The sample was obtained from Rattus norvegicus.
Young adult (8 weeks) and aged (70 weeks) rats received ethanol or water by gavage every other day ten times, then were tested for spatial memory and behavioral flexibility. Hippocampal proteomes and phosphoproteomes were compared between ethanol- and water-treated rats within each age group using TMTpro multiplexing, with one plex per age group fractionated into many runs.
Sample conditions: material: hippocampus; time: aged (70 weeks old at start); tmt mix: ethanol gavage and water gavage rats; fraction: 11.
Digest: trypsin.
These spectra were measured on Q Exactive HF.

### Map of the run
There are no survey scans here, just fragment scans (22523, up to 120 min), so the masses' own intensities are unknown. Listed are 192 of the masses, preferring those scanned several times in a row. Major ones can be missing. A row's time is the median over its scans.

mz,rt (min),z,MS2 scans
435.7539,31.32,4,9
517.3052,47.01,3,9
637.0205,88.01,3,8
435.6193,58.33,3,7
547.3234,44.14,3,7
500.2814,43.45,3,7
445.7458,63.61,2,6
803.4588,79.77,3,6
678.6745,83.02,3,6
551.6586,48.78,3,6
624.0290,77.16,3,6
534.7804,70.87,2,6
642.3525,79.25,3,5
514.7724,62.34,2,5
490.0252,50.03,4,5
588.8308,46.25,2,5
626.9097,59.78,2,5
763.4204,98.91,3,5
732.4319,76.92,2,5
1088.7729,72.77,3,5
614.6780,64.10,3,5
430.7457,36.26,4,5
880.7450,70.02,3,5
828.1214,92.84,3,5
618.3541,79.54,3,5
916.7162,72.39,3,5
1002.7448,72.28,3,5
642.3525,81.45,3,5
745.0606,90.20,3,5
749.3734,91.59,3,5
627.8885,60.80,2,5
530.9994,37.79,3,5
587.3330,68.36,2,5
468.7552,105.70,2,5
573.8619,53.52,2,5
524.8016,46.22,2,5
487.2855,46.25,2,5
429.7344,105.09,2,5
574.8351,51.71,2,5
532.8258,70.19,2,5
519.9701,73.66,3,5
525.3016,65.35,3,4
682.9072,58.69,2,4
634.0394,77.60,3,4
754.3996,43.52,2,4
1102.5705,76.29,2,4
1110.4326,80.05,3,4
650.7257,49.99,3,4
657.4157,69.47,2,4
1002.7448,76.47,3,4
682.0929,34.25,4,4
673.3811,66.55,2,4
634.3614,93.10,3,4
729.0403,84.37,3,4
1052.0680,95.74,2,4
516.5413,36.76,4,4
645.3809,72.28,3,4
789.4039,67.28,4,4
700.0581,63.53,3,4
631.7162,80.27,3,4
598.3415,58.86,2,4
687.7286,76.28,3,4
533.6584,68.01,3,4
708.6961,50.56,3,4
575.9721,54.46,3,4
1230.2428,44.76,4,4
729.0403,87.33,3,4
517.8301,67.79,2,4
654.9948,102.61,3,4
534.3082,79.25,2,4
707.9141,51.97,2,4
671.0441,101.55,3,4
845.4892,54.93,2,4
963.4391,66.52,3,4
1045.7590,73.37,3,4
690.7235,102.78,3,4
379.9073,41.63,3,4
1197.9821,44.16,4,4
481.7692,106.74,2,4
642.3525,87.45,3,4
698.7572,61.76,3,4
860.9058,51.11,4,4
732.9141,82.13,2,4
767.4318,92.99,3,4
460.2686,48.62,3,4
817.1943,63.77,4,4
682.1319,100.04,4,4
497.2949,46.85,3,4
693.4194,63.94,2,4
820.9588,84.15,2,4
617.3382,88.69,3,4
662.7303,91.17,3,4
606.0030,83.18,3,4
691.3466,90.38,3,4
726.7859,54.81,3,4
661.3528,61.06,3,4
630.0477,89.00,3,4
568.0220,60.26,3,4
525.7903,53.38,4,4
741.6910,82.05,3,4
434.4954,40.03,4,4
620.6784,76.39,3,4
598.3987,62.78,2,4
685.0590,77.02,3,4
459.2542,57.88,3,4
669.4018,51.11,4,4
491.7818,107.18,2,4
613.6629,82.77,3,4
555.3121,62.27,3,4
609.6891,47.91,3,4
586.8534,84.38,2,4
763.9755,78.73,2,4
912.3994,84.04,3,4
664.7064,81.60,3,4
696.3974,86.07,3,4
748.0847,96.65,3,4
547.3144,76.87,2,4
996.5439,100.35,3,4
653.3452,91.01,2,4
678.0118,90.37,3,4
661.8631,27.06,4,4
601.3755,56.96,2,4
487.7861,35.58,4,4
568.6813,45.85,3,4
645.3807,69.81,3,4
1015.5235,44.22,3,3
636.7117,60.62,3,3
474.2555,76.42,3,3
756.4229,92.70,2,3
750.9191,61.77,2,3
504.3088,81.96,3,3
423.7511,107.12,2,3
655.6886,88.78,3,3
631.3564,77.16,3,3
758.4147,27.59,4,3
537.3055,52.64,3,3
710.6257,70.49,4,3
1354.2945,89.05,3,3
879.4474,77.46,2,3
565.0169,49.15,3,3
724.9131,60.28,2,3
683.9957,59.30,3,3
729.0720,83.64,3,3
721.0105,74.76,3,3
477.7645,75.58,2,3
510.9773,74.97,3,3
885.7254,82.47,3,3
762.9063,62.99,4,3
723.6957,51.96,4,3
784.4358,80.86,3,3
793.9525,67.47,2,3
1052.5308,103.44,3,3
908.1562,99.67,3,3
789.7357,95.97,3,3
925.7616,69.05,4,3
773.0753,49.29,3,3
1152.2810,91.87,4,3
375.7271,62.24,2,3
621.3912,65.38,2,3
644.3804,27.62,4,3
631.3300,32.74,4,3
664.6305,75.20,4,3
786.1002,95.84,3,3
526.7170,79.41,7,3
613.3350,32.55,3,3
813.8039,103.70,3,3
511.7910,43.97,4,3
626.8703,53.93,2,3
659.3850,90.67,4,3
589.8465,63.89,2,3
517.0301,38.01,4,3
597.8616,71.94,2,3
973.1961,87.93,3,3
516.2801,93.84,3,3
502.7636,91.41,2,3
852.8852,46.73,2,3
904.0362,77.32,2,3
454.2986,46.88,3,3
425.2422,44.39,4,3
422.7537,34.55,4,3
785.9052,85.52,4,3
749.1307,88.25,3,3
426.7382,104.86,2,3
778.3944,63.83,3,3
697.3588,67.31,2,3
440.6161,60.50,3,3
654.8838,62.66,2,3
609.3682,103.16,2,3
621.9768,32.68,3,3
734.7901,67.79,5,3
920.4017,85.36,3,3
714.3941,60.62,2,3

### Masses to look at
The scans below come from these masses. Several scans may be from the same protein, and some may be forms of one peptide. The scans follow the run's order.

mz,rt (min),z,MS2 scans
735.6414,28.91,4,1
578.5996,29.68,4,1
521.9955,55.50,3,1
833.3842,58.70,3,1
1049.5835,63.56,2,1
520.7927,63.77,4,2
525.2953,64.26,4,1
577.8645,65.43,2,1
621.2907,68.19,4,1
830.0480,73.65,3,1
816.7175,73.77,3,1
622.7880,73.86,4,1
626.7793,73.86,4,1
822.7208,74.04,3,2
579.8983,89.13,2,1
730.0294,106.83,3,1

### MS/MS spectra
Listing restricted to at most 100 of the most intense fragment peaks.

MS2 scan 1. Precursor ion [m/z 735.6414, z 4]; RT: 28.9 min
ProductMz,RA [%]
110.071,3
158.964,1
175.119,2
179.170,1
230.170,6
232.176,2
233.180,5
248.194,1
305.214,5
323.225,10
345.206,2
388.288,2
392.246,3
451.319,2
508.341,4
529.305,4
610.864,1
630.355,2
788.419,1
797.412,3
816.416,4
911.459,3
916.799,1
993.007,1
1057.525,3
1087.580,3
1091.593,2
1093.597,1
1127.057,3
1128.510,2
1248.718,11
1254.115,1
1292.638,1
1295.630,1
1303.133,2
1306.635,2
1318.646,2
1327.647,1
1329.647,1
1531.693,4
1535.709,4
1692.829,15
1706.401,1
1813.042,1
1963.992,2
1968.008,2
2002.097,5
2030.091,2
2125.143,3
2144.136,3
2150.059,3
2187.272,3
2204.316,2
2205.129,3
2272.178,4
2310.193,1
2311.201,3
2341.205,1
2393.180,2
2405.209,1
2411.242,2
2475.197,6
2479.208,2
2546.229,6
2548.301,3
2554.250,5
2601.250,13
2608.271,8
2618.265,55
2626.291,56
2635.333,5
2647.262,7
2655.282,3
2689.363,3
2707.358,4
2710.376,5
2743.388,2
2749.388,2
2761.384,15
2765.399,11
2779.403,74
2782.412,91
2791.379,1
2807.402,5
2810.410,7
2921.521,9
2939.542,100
Matches:
1) (+304.21)-SHTGEK(+304.21)PYLC(+57.02)QHPGC(+57.02)QK(+304.21) | 90%
Source protein: GLIS family zinc finger 3 (Glis3, A0ABK0LU03)
Peak assignments: 451.319: y1 | 2310.193: y14 | 2411.242: y15 | 2548.301: y16 | 392.246: b1 | 529.305: b2 | 630.355: b3 | 816.416: b5 | 1248.718: b6 | 2144.136: b13 | 788.419: a5 | 2939.542: precursor | 110.071: imm. H | 305.214: whole tag | 2311.201: y14 iso1

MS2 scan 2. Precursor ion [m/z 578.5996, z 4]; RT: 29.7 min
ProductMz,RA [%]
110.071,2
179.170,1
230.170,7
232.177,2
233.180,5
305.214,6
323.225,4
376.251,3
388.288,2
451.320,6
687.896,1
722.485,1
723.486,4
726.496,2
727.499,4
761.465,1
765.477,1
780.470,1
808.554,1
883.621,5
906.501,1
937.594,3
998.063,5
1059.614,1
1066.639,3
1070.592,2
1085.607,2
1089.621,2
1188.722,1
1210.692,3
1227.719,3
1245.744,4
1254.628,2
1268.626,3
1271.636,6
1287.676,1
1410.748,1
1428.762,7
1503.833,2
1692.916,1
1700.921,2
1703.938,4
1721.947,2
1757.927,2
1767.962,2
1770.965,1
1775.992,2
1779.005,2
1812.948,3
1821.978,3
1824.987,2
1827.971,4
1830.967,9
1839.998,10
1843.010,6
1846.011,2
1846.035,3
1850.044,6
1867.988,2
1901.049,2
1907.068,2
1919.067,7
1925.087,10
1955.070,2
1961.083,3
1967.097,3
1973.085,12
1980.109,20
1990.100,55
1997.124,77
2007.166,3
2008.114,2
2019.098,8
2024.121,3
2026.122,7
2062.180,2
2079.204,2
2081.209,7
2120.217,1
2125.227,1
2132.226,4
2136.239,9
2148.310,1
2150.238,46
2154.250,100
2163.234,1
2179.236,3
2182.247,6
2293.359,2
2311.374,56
Matches:
1) (+304.21)-AK(+304.21)EEGSW(+31.99)K(+304.21)K(+304.21) | 40%
Source protein: Sodium/potassium-transporting ATPase subunit beta-1 (Atp1b1, P07340), if the peptide is right
Peak assignments: 451.320: y1 | 883.621: y2 | 1188.722: y4 | 1245.744: y5 | 687.896: y6²⁺ | 1503.833: y7 | 376.251: b1 | 808.554: b2 | 937.594: b3 | 1066.639: b4 | 1210.692: b6 | 1428.762: b7 | 1410.748: b7-H2O | 2311.374: precursor | 305.214: whole tag

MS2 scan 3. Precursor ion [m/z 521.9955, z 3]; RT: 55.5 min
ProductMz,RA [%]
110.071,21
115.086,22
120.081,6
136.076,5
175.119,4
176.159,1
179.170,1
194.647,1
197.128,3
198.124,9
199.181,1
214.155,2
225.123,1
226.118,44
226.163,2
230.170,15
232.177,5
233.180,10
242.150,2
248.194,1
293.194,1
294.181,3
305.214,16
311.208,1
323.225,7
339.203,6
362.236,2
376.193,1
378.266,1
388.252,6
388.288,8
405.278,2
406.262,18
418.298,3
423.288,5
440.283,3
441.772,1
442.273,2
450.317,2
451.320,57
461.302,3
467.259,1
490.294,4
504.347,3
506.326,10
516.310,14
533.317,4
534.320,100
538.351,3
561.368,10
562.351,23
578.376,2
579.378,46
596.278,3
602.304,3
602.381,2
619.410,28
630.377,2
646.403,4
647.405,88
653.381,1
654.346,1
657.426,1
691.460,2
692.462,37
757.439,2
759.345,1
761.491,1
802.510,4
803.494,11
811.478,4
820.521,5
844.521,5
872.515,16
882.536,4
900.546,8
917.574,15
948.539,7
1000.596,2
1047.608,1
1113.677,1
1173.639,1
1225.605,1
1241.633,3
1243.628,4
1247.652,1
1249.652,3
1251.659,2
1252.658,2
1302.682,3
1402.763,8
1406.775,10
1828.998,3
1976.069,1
Matches:
1) (+304.21)-TQIPQIQK(+304.21) | 99%
Source protein: Sodium/potassium-transporting ATPase subunit beta-1 (Atp1b1, P07340)
Peak assignments: 451.320: y1 | 226.163: y1²⁺ | 579.378: y2 | 692.462: y3 | 820.521: y4 | 917.574: y5 | 406.262: b1 | 534.320: b2 | 647.405: b3 | 872.515: b5 | 561.368: y2-H2O | 562.351: y2-NH3 | 802.510: y4-H2O | 803.494: y4-NH3 | 900.546: y5-NH3 | 630.377: b3-NH3 | 378.266: a1 | 506.326: a2 | 619.410: a3 | 844.521: a5 | 198.124: int(PQ-CO) | 214.155: int(QI-CO) | 226.118: int(PQ) | 242.150: int(QI) | 339.203: int(QIP) | 467.259: int(QIPQ) | 305.214: whole tag

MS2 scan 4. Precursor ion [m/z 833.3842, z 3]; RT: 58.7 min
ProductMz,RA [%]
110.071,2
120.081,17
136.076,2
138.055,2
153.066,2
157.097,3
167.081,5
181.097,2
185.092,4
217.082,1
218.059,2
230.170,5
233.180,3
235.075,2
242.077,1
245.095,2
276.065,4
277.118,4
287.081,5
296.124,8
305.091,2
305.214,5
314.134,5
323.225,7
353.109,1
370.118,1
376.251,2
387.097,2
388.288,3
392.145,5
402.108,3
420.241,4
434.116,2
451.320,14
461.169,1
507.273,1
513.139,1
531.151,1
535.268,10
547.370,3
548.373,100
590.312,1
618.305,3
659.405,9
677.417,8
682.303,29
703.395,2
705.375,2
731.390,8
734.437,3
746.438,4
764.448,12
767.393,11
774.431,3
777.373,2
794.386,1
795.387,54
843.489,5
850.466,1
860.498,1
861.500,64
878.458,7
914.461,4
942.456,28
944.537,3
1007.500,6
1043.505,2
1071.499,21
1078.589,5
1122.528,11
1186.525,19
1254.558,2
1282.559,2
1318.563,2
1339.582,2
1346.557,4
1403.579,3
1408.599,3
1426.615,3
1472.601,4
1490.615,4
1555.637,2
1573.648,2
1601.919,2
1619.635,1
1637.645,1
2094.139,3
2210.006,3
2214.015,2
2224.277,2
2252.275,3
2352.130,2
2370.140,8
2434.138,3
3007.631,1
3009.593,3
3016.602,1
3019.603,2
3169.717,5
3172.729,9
Matches:
1) (+304.21)-DDM(+15.99)IFEDC(+57.02)GSM(+15.99)PSEPK(+304.21) | 99%
Source protein: Sodium/potassium-transporting ATPase subunit beta-1 (Atp1b1, P07340)
Peak assignments: 451.320: y1 | 548.373: y2 | 677.417: y3 | 764.448: y4 | 861.500: y5 | 420.241: b1 | 535.268: b2 | 682.303: b3 | 795.387: b4 | 942.456: b5 | 1071.499: b6 | 1186.525: b7 | 1346.557: b8 | 1403.579: b9 | 1490.615: b10 | 1637.645: b11 | 659.405: y3-H2O | 746.438: y4-H2O | 843.489: y5-H2O | 944.537: y6-CH4SO | 618.305: b3-CH4SO | 731.390: b4-CH4SO | 777.373: b4-H2O | 878.458: b5-CH4SO | 1007.500: b6-CH4SO | 1122.528: b7-CH4SO | 1282.559: b8-CH4SO | 1339.582: b9-CH4SO | 1426.615: b10-CH4SO | 1472.601: b10-H2O | 1573.648: b11-CH4SO | 1619.635: b11-H2O | 507.273: a2 | 767.393: a4 | 914.461: a5 | 1043.505: a6 | 1318.563: a8 | 157.097: int(PS-CO) | 167.081: int(PS-H2O) | 185.092: int(PS) | 217.082: int(SE) | 218.059: int(C(+57.02)G) | 235.075: int(SM(+15.99)) | 245.095: int(M(+15.99)P) | 276.065: int(DC(+57.02)) | 277.118: int(FE) | 287.081: int(C(+57.02)GS-H2O) | 296.124: int(PSE-H2O) | 305.091: int(C(+57.02)GS) | 314.134: int(PSE) | 392.145: int(FED) | 461.169: int(M(+15.99)PSE) | 120.081: imm. F | 305.214: whole tag

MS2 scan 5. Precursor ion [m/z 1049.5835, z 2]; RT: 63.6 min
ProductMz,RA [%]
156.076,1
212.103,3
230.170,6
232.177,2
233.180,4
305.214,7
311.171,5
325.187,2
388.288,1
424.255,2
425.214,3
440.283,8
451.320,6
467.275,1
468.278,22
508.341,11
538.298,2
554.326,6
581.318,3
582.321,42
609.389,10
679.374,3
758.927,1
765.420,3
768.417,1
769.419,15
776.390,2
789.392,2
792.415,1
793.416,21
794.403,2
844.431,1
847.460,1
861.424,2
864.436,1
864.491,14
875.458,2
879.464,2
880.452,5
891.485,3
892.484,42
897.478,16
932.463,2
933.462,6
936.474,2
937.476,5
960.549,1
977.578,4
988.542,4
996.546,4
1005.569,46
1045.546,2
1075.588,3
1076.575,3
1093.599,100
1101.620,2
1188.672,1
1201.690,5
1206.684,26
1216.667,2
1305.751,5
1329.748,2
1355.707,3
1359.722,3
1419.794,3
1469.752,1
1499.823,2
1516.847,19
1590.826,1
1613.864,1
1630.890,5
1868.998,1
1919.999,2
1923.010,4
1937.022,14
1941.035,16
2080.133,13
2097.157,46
Matches:
1) (+304.21)-YNPNVLPVQC(+57.02)TGK(+304.21) | 99%
Source protein: Sodium/potassium-transporting ATPase subunit beta-1 (Atp1b1, P07340)
Peak assignments: 451.320: y1 | 508.341: y2 | 609.389: y3 | 769.419: y4 | 897.478: y5 | 996.546: y6 | 1093.599: y7 | 1206.684: y8 | 1305.751: y9 | 1419.794: y10 | 1516.847: y11 | 758.927: y11²⁺ | 1630.890: y12 | 468.278: b1 | 582.321: b2 | 679.374: b3 | 793.416: b4 | 892.484: b5 | 1005.569: b6 | 1201.690: b8 | 1329.748: b9 | 1590.826: b11 | 879.464: y5-H2O | 880.452: y5-NH3 | 1075.588: y7-H2O | 1076.575: y7-NH3 | 538.298: y7-H2O²⁺ | 1188.672: y8-H2O | 1499.823: y11-NH3 | 1613.864: y12-NH3 | 776.390: b4-NH3 | 875.458: b5-NH3 | 988.542: b6-NH3 | 440.283: a1 | 554.326: a2 | 765.420: a4 | 864.491: a5 | 977.578: a6 | 212.103: int(NP) | 311.171: int(PNV) | 325.187: int(PVQ) | 424.255: int(PNVL) | 425.214: int(NPNV) | 305.214: whole tag

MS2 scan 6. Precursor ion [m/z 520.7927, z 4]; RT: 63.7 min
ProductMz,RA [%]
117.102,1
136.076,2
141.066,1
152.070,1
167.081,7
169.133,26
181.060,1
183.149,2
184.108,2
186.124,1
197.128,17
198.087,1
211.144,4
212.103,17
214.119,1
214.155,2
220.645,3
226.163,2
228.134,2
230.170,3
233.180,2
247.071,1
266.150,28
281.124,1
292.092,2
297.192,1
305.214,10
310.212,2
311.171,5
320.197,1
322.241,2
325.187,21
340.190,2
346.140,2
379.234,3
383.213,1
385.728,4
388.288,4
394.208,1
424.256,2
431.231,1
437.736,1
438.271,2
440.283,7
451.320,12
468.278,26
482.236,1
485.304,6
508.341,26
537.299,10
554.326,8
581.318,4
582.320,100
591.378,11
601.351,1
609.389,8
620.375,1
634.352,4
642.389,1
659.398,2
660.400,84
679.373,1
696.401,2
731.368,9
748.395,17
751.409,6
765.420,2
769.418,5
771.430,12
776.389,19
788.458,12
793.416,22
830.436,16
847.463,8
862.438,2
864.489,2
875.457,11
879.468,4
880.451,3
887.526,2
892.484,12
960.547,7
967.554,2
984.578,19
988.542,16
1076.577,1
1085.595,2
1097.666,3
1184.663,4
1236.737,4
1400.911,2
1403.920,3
Matches: unknown

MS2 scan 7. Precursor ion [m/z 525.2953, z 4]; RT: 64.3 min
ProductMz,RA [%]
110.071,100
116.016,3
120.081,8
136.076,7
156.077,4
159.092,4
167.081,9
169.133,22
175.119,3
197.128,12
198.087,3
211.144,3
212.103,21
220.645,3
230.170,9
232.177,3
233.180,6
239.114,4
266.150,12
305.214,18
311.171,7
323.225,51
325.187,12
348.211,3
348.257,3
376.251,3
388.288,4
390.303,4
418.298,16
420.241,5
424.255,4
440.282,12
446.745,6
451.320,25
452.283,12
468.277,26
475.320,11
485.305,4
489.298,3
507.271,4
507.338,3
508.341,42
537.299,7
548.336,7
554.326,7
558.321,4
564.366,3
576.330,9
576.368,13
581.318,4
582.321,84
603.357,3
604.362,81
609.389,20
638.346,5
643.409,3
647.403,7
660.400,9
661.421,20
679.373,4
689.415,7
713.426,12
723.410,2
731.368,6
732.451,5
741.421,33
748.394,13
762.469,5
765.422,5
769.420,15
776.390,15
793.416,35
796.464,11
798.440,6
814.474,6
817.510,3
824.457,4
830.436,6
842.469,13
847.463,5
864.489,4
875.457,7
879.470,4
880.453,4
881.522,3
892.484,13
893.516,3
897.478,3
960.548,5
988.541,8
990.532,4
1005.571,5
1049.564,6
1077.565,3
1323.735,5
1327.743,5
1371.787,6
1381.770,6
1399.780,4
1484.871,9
Same neutral mass as scan 5, in a different charge state. Shared peaks include that scan's b4, b5, b6, y1, y2, y3, y4 and y5.
Matches:
1) (+304.21)-YNPNVLPVQC(+57.02)TGK(+304.21) | 99%
Source protein: Sodium/potassium-transporting ATPase subunit beta-1 (Atp1b1, P07340)
Peak assignments: 451.320: y1 | 508.341: y2 | 609.389: y3 | 769.420: y4 | 897.478: y5 | 468.277: b1 | 582.321: b2 | 679.373: b3 | 793.416: b4 | 892.484: b5 | 1005.571: b6 | 879.470: y5-H2O | 880.453: y5-NH3 | 776.390: b4-NH3 | 875.457: b5-NH3 | 988.541: b6-NH3 | 440.282: a1 | 554.326: a2 | 765.422: a4 | 864.489: a5 | 311.171: int(PNV) | 325.187: int(PVQ) | 424.255: int(PNVL) | 136.076: imm. Y | 305.214: whole tag

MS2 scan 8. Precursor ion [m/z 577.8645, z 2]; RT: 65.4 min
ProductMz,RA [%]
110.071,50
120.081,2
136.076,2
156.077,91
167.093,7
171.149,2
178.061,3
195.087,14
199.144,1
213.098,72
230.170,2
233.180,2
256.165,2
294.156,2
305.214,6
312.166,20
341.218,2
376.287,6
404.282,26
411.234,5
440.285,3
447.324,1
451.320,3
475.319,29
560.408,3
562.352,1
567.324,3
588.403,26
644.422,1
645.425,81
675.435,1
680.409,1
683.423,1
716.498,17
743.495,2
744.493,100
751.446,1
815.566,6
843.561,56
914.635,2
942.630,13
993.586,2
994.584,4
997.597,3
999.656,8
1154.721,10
Matches:
1) (+304.21)-VAIGVVVGH | 99%
Source protein: NCK interacting protein with SH3 domain (Nckipsd, D3ZWX4)
Peak assignments: 156.077: y1 | 213.098: y2 | 312.166: y3 | 411.234: y4 | 567.324: y6 | 680.409: y7 | 751.446: y8 | 404.282: b1 | 475.319: b2 | 588.403: b3 | 645.425: b4 | 744.493: b5 | 843.561: b6 | 942.630: b7 | 999.656: b8 | 195.087: y2-H2O | 294.156: y3-H2O | 376.287: a1 | 447.324: a2 | 560.408: a3 | 716.498: a5 | 815.566: a6 | 914.635: a7 | 1154.721: precursor | 171.149: int(VV-CO) | 199.144: int(VV) | 256.165: int(GVV) | 341.218: int(AIGV) | 110.071: imm. H | 305.214: whole tag

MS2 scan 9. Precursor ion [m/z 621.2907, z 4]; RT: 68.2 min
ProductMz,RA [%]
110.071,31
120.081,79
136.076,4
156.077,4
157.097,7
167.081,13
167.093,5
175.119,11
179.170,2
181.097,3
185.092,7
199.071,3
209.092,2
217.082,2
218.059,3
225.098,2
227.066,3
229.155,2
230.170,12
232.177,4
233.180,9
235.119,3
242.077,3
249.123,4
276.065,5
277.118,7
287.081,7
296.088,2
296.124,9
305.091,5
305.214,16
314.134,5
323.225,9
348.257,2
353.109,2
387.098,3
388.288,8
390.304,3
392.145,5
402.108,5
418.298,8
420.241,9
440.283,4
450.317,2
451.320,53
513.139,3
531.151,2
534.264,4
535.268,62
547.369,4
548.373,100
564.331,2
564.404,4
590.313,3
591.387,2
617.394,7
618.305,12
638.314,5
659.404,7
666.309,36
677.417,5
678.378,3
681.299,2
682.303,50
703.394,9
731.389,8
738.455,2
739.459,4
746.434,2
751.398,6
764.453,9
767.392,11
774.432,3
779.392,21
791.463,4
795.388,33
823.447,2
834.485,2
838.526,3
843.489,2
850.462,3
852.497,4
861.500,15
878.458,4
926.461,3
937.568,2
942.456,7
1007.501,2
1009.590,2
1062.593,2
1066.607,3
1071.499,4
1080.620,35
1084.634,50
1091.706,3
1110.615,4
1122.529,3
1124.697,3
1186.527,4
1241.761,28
Relative to scan 4, the neutral mass is about 16.00 Da lighter. Recurring here: that scan's b5, b6, b7, y1, y2, y3, y4 and y5.
Matches:
1) (+304.21)-DDM(+15.99)IFEDC(+57.02)GSMPSEPK(+304.21) | 98%
Source protein: Sodium/potassium-transporting ATPase subunit beta-1 (Atp1b1, P07340)
Peak assignments: 451.320: y1 | 548.373: y2 | 677.417: y3 | 764.453: y4 | 861.500: y5 | 420.241: b1 | 535.268: b2 | 682.303: b3 | 795.388: b4 | 942.456: b5 | 1071.499: b6 | 1186.527: b7 | 659.404: y3-H2O | 746.434: y4-H2O | 843.489: y5-H2O | 618.305: b3-CH4SO | 731.389: b4-CH4SO | 878.458: b5-CH4SO | 1007.501: b6-CH4SO | 1122.529: b7-CH4SO | 767.392: a4 | 157.097: int(PS-CO) | 167.081: int(PS-H2O) | 185.092: int(PS) | 199.071: int(SE-H2O) | 217.082: int(SE) | 218.059: int(C(+57.02)G) | 249.123: int(FE-CO) | 276.065: int(DC(+57.02)) | 277.118: int(FE) | 287.081: int(C(+57.02)GS-H2O) | 296.124: int(PSE-H2O) | 305.091: int(C(+57.02)GS) | 314.134: int(PSE) | 392.145: int(FED) | 120.081: imm. F | 305.214: whole tag

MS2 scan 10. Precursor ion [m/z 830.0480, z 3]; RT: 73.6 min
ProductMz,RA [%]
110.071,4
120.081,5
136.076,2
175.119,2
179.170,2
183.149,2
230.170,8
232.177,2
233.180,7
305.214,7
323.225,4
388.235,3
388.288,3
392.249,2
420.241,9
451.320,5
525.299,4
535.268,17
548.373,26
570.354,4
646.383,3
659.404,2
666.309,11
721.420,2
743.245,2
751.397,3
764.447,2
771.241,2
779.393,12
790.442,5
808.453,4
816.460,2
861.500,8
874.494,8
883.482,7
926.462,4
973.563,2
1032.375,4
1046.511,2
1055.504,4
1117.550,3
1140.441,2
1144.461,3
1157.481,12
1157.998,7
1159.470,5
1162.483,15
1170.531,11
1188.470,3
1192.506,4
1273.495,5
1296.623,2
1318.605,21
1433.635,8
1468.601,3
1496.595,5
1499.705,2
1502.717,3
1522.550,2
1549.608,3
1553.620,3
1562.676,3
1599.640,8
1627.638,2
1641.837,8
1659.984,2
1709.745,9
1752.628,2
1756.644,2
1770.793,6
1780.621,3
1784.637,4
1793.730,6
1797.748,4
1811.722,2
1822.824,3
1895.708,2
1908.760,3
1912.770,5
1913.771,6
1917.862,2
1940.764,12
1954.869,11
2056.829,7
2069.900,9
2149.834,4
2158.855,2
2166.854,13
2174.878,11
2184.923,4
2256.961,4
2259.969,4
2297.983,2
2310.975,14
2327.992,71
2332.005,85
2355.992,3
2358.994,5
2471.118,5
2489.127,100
Relative to scan 9, this peptide measures about 5.99 Da heavier. Recurring here: scan 9's b1, b2, y1, y2, y4 and y5. Shifted by that mass: scan 9's b7 to 1192.506.
Matches:
1) (+304.21)-DDMIFEDC(+57.02)GSMPSEPK(+304.21) with a sodium ion in place of a proton (+21.982 Da); the site is not settled | 90%
Source protein: Sodium/potassium-transporting ATPase subunit beta-1 (Atp1b1, P07340)
Peak assignments: 451.320: y1 | 548.373: y2 | 764.447: y4 | 861.500: y5 | 1296.623: y9 | 1433.635: y10 | 1562.676: y11 | 1709.745: y12 | 1822.824: y13 | 420.241: b1 | 535.268: b2 | 666.309: b3 | 779.393: b4 | 926.462: b5 | 1055.504: b6 | 1192.506: b7 | 1496.595: b10 | 1627.638: b11 | 1811.722: b13 | 1940.764: b14 | 659.404: y3-H2O | 392.249: a1 | 751.397: a4 | 1468.601: a10 | 1599.640: a11 | 1912.770: a14 | 120.081: imm. F | 305.214: whole tag | 1913.771: a14 iso1

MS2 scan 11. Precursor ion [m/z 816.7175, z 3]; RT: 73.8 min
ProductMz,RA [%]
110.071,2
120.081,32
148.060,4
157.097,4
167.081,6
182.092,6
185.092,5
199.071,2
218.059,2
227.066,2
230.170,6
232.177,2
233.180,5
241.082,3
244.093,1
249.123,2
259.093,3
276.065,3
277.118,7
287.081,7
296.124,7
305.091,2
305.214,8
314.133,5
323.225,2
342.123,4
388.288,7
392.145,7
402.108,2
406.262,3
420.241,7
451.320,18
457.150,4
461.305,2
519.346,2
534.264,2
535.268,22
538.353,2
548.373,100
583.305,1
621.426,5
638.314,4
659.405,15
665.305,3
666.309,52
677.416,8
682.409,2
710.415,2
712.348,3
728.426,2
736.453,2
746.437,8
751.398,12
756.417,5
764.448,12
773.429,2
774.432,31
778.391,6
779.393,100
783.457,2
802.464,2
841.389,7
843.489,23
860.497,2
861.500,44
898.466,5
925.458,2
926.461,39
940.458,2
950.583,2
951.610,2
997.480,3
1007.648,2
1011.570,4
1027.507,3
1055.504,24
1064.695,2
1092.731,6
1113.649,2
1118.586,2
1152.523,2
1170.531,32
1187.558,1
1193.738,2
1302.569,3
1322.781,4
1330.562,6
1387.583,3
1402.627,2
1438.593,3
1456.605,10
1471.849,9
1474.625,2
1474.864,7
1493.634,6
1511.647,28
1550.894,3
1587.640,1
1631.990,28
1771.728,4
Against scan 9, the neutral mass is about 34.00 Da lighter. Recurring here: scan 9's b1, b2, y1, y2, y3, y4 and y5.
Matches:
1) (+304.21)-DDMIFEDC(+57.02)GS(-18.01)MPSEPK(+304.21) | 90%
Source protein: Sodium/potassium-transporting ATPase subunit beta-1 (Atp1b1, P07340)
Peak assignments: 451.320: y1 | 548.373: y2 | 677.416: y3 | 764.448: y4 | 861.500: y5 | 1118.586: y8 | 420.241: b1 | 535.268: b2 | 666.309: b3 | 779.393: b4 | 926.461: b5 | 1055.504: b6 | 1170.531: b7 | 1330.562: b8 | 1387.583: b9 | 1456.605: b10 | 1587.640: b11 | 1771.728: b13 | 659.405: y3-H2O | 746.437: y4-H2O | 843.489: y5-H2O | 1152.523: b7-H2O | 1438.593: b10-H2O | 638.314: a3 | 751.398: a4 | 898.466: a5 | 1027.507: a6 | 1302.569: a8 | 157.097: int(PS-CO) | 167.081: int(PS-H2O) | 185.092: int(PS) | 218.059: int(C(+57.02)G) | 249.123: int(FE-CO) | 276.065: int(DC(+57.02)) | 277.118: int(FE) | 287.081: int(C(+57.02)GS(-18.01)) | 296.124: int(PSE-H2O) | 314.133: int(PSE) | 392.145: int(FED) | 402.108: int(DC(+57.02)GS(-18.01)) | 120.081: imm. F | 305.214: whole tag

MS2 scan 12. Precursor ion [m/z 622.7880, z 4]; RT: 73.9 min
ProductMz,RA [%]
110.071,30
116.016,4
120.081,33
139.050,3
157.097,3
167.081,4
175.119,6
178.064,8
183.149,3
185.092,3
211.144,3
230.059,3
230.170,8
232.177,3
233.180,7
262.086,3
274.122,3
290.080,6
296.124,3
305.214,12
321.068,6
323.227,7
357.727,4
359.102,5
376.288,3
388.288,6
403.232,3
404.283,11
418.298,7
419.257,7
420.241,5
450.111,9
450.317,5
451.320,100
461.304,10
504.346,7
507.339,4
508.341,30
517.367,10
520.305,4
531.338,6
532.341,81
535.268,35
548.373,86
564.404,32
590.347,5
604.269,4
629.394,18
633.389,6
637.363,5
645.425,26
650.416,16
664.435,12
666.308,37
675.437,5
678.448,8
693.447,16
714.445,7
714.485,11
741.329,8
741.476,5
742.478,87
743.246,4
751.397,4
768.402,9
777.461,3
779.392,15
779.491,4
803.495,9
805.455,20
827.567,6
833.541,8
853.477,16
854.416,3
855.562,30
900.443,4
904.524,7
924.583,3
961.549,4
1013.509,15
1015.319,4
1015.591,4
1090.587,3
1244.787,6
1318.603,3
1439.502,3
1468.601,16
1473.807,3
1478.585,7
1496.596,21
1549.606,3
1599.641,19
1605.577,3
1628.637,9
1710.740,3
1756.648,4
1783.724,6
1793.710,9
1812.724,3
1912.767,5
Matches:
1) (+304.21)-DDMIFEDC(+57.02)GSMPSEPK(+304.21) plus a sodium ion in place of a proton (+21.982 Da), site not determined | 40%
Source protein: Sodium/potassium-transporting ATPase subunit beta-1 (Atp1b1, P07340), if the peptide is right
Peak assignments: 451.320: y1 | 548.373: y2 | 420.241: b1 | 535.268: b2 | 666.308: b3 | 779.392: b4 | 1496.596: b10 | 1478.585: b10-H2O | 1793.710: b13-H2O | 751.397: a4 | 1468.601: a10 | 120.081: imm. F | 305.214: whole tag

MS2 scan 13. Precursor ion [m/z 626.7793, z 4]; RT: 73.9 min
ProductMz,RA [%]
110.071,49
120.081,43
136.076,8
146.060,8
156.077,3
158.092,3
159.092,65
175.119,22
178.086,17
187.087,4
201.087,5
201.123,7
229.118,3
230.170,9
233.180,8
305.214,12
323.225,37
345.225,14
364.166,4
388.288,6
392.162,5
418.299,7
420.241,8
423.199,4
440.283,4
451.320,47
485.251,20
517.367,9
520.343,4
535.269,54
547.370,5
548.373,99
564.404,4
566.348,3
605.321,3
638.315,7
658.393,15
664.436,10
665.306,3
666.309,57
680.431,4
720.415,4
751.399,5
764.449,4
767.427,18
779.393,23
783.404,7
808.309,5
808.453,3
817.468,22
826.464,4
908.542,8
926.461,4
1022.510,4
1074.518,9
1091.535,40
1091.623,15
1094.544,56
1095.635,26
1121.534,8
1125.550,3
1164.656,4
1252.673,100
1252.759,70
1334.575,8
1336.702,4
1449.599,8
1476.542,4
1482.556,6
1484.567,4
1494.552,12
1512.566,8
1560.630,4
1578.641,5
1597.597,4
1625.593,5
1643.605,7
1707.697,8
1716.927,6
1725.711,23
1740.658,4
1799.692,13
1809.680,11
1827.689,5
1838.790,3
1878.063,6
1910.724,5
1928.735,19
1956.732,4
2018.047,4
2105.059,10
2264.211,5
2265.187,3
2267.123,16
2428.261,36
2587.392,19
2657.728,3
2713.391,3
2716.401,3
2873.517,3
Relative to scan 4, the neutral mass is about 5.96 Da heavier. The peaks in common include scan 4's b1, b2, y1, y2 and y4. Shifted by that mass: that scan's b11 to 1643.605.
Matches:
1) (+304.21)-DDMIFEDC(+57.02)GSMPSEPK(+304.21) and a calcium ion in place of two protons (+37.947 Da), position not fixed by the fragments | 90%
Source protein: Sodium/potassium-transporting ATPase subunit beta-1 (Atp1b1, P07340)
Peak assignments: 451.320: y1 | 548.373: y2 | 764.449: y4 | 1449.599: y10 | 1578.641: y11 | 1725.711: y12 | 1838.790: y13 | 420.241: b1 | 535.269: b2 | 666.309: b3 | 779.393: b4 | 926.461: b5 | 1512.566: b10 | 1643.605: b11 | 1740.658: b12 | 1827.689: b13 | 1956.732: b14 | 1560.630: y11-H2O | 1707.697: y12-H2O | 1494.552: b10-H2O | 1625.593: b11-H2O | 1809.680: b13-H2O | 638.315: a3 | 751.399: a4 | 1484.567: a10 | 1799.692: a13 | 1928.735: a14 | 120.081: imm. F | 305.214: whole tag

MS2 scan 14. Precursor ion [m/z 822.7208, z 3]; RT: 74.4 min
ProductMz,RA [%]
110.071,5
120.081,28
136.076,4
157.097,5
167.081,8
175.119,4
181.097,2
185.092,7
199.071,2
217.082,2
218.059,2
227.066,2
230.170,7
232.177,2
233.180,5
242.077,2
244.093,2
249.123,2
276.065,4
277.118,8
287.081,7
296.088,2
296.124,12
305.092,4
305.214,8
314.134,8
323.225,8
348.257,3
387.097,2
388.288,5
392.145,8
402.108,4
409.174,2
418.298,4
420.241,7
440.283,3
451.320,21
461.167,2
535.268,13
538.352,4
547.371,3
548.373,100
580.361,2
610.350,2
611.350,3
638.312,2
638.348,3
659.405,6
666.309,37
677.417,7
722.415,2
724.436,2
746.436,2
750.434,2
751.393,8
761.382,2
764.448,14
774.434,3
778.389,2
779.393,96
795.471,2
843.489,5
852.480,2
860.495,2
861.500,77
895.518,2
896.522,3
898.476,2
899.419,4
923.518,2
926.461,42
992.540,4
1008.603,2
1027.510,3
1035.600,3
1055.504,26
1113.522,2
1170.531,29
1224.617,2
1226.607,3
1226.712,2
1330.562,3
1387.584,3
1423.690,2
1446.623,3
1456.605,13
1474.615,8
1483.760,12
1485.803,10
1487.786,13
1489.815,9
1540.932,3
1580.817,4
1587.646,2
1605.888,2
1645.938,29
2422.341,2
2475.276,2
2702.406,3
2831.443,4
Relative to scan 9, this peptide measures about 15.99 Da lighter. The peaks in common include scan 9's b1, b2, y1, y2, y3, y4 and y5. Shifted by that mass: scan 9's b3 to 666.309, b4 to 779.393, b5 to 926.461, b6 to 1055.504, b7 to 1170.531.
Matches:
1) (+304.21)-DDMIFEDC(+57.02)GSMPSEPK(+304.21) | 99%
Source protein: Sodium/potassium-transporting ATPase subunit beta-1 (Atp1b1, P07340)
Peak assignments: 451.320: y1 | 548.373: y2 | 677.417: y3 | 764.448: y4 | 861.500: y5 | 992.540: y6 | 420.241: b1 | 535.268: b2 | 666.309: b3 | 779.393: b4 | 926.461: b5 | 1055.504: b6 | 1170.531: b7 | 1330.562: b8 | 1387.584: b9 | 1474.615: b10 | 659.405: y3-H2O | 746.436: y4-H2O | 843.489: y5-H2O | 761.382: b4-H2O | 1456.605: b10-H2O | 1587.646: b11-H2O | 638.312: a3 | 751.393: a4 | 1027.510: a6 | 1446.623: a10 | 157.097: int(PS-CO) | 167.081: int(PS-H2O) | 185.092: int(PS) | 199.071: int(SE-H2O) | 217.082: int(SE) | 218.059: int(C(+57.02)G) | 249.123: int(FE-CO) | 276.065: int(DC(+57.02)) | 277.118: int(FE) | 287.081: int(C(+57.02)GS-H2O) | 296.124: int(PSE-H2O) | 305.092: int(C(+57.02)GS) | 314.134: int(PSE) | 392.145: int(FED) | 120.081: imm. F | 305.214: whole tag

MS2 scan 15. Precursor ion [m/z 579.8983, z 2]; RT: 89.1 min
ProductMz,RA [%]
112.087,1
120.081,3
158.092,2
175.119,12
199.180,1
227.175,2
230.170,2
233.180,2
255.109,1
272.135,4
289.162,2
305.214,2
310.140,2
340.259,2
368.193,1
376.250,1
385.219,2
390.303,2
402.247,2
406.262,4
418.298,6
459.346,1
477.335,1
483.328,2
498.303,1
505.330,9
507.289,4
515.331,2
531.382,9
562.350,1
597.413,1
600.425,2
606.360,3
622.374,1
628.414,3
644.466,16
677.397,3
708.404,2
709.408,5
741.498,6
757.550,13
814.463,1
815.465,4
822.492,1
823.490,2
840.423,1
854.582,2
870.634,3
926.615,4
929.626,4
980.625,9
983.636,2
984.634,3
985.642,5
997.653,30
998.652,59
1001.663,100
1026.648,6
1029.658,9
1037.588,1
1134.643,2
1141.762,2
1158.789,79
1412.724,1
Matches:
1) (+304.21)-LLLLLNR | 90%
2) (+304.21)-ILLLLNR | 10%
Source protein: NCK interacting protein with SH3 domain (Nckipsd, D3ZWX4)
Peak assignments, assuming the first: 175.119: y1 | 289.162: y2 | 402.247: y3 | 515.331: y4 | 628.414: y5 | 741.498: y6 | 418.298: b1 | 531.382: b2 | 644.466: b3 | 757.550: b4 | 870.634: b5 | 158.092: y1-NH3 | 272.135: y2-NH3 | 385.219: y3-NH3 | 498.303: y4-NH3 | 390.303: a1 | 1158.789: precursor | 112.087: imm. R-NH3 | 305.214: whole tag

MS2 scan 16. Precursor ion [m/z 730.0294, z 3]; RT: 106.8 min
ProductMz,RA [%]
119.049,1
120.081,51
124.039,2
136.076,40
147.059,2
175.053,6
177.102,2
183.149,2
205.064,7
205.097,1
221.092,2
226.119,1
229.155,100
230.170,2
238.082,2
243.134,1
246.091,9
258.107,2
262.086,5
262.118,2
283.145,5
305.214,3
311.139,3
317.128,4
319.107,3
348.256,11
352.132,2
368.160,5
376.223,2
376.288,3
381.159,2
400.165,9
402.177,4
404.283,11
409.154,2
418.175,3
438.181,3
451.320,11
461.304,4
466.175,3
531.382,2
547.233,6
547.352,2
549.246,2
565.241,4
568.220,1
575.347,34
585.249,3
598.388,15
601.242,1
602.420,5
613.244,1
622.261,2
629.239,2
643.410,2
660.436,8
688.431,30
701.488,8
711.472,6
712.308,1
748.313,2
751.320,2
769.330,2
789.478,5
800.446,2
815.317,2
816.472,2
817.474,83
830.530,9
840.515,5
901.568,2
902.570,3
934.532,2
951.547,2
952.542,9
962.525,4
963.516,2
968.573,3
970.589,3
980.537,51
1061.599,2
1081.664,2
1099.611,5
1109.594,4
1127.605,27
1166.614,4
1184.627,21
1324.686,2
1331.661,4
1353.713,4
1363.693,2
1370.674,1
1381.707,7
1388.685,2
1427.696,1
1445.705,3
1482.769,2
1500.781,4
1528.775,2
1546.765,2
Matches:
1) (+304.21)-VGNIEYFGM(+15.99)GGFYGFPL | 99%
Source protein: Sodium/potassium-transporting ATPase subunit beta-1 (Atp1b1, P07340)
Peak assignments: 229.155: y2 | 376.223: y3 | 404.283: b1 | 461.304: b2 | 575.347: b3 | 688.431: b4 | 817.474: b5 | 980.537: b6 | 1127.605: b7 | 1184.627: b8 | 1331.661: b9 | 1388.685: b10 | 1445.705: b11 | 800.446: b5-NH3 | 962.525: b6-H2O | 963.516: b6-NH3 | 1109.594: b7-H2O | 1166.614: b8-H2O | 1324.686: b10-CH4SO | 1370.674: b10-H2O | 1381.707: b11-CH4SO | 1427.696: b11-H2O | 1528.775: b12-CH4SO | 376.288: a1 | 547.352: a3 | 660.436: a4 | 789.478: a5 | 952.542: a6 | 1099.611: a7 | 177.102: int(FG-CO) | 205.064: int(GM(+15.99)) | 205.097: int(FG) | 221.092: int(YG) | 243.134: int(IE) | 262.086: int(GM(+15.99)G) | 262.118: int(GGF) | 283.145: int(YF-CO) | 311.139: int(YF) | 319.107: int(GM(+15.99)GG) | 352.132: int(FGM(+15.99)) | 368.160: int(YFG) | 409.154: int(FGM(+15.99)G) | 120.081: imm. F | 136.076: imm. Y | 305.214: whole tag

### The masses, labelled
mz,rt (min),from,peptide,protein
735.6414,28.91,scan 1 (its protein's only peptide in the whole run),(+304.21)-SHTGEK(+304.21)PYLC(+57.02)QHPGC(+57.02)QK(+304.21),Glis3 (rests on one peptide)
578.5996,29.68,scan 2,(+304.21)-AK(+304.21)EEGSW(+31.99)K(+304.21)K(+304.21) (only a guess),"Atp1b1, if the peptide is right"
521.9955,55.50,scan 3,(+304.21)-TQIPQIQK(+304.21),Atp1b1
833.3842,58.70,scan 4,(+304.21)-DDM(+15.99)IFEDC(+57.02)GSM(+15.99)PSEPK(+304.21),Atp1b1
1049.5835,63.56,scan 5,(+304.21)-YNPNVLPVQC(+57.02)TGK(+304.21),Atp1b1
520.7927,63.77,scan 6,unknown,-
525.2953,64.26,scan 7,(+304.21)-YNPNVLPVQC(+57.02)TGK(+304.21),Atp1b1
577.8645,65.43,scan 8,(+304.21)-VAIGVVVGH,Nckipsd
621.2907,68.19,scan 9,(+304.21)-DDM(+15.99)IFEDC(+57.02)GSMPSEPK(+304.21),Atp1b1
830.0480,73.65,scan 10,"(+304.21)-DDMIFEDC(+57.02)GSMPSEPK(+304.21), carrying a sodium ion in place of a proton (+21.982 Da) at an undetermined site",Atp1b1
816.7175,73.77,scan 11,(+304.21)-DDMIFEDC(+57.02)GS(-18.01)MPSEPK(+304.21),Atp1b1
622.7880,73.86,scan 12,(+304.21)-DDMIFEDC(+57.02)GSMPSEPK(+304.21) with a sodium ion in place of a proton (+21.982 Da); the site is not settled (only a guess),"Atp1b1, if the peptide is right"
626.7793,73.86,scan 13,"(+304.21)-DDMIFEDC(+57.02)GSMPSEPK(+304.21), carrying a calcium ion in place of two protons (+37.947 Da) at an undetermined site",Atp1b1
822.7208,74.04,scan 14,(+304.21)-DDMIFEDC(+57.02)GSMPSEPK(+304.21),Atp1b1
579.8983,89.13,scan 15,(+304.21)-LLLLLNR,Nckipsd
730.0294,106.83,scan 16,(+304.21)-VGNIEYFGM(+15.99)GGFYGFPL,Atp1b1

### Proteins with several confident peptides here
- Scans 3, 4, 5, 7, 9, 10, 11, 13, 14 and 16: 4 peptides of Sodium/potassium-transporting ATPase subunit beta-1 (Atp1b1, P07340). These scans cover residues 78-85, 119-134, 205-217 and 225-241 of its 304 residues. Scans 2 and 12 may belong here too.
- Scans 8 and 15: 2 peptides of NCK interacting protein with SH3 domain (Nckipsd, D3ZWX4). These scans cover residues 382-390 and 639-645 of its 771 residues.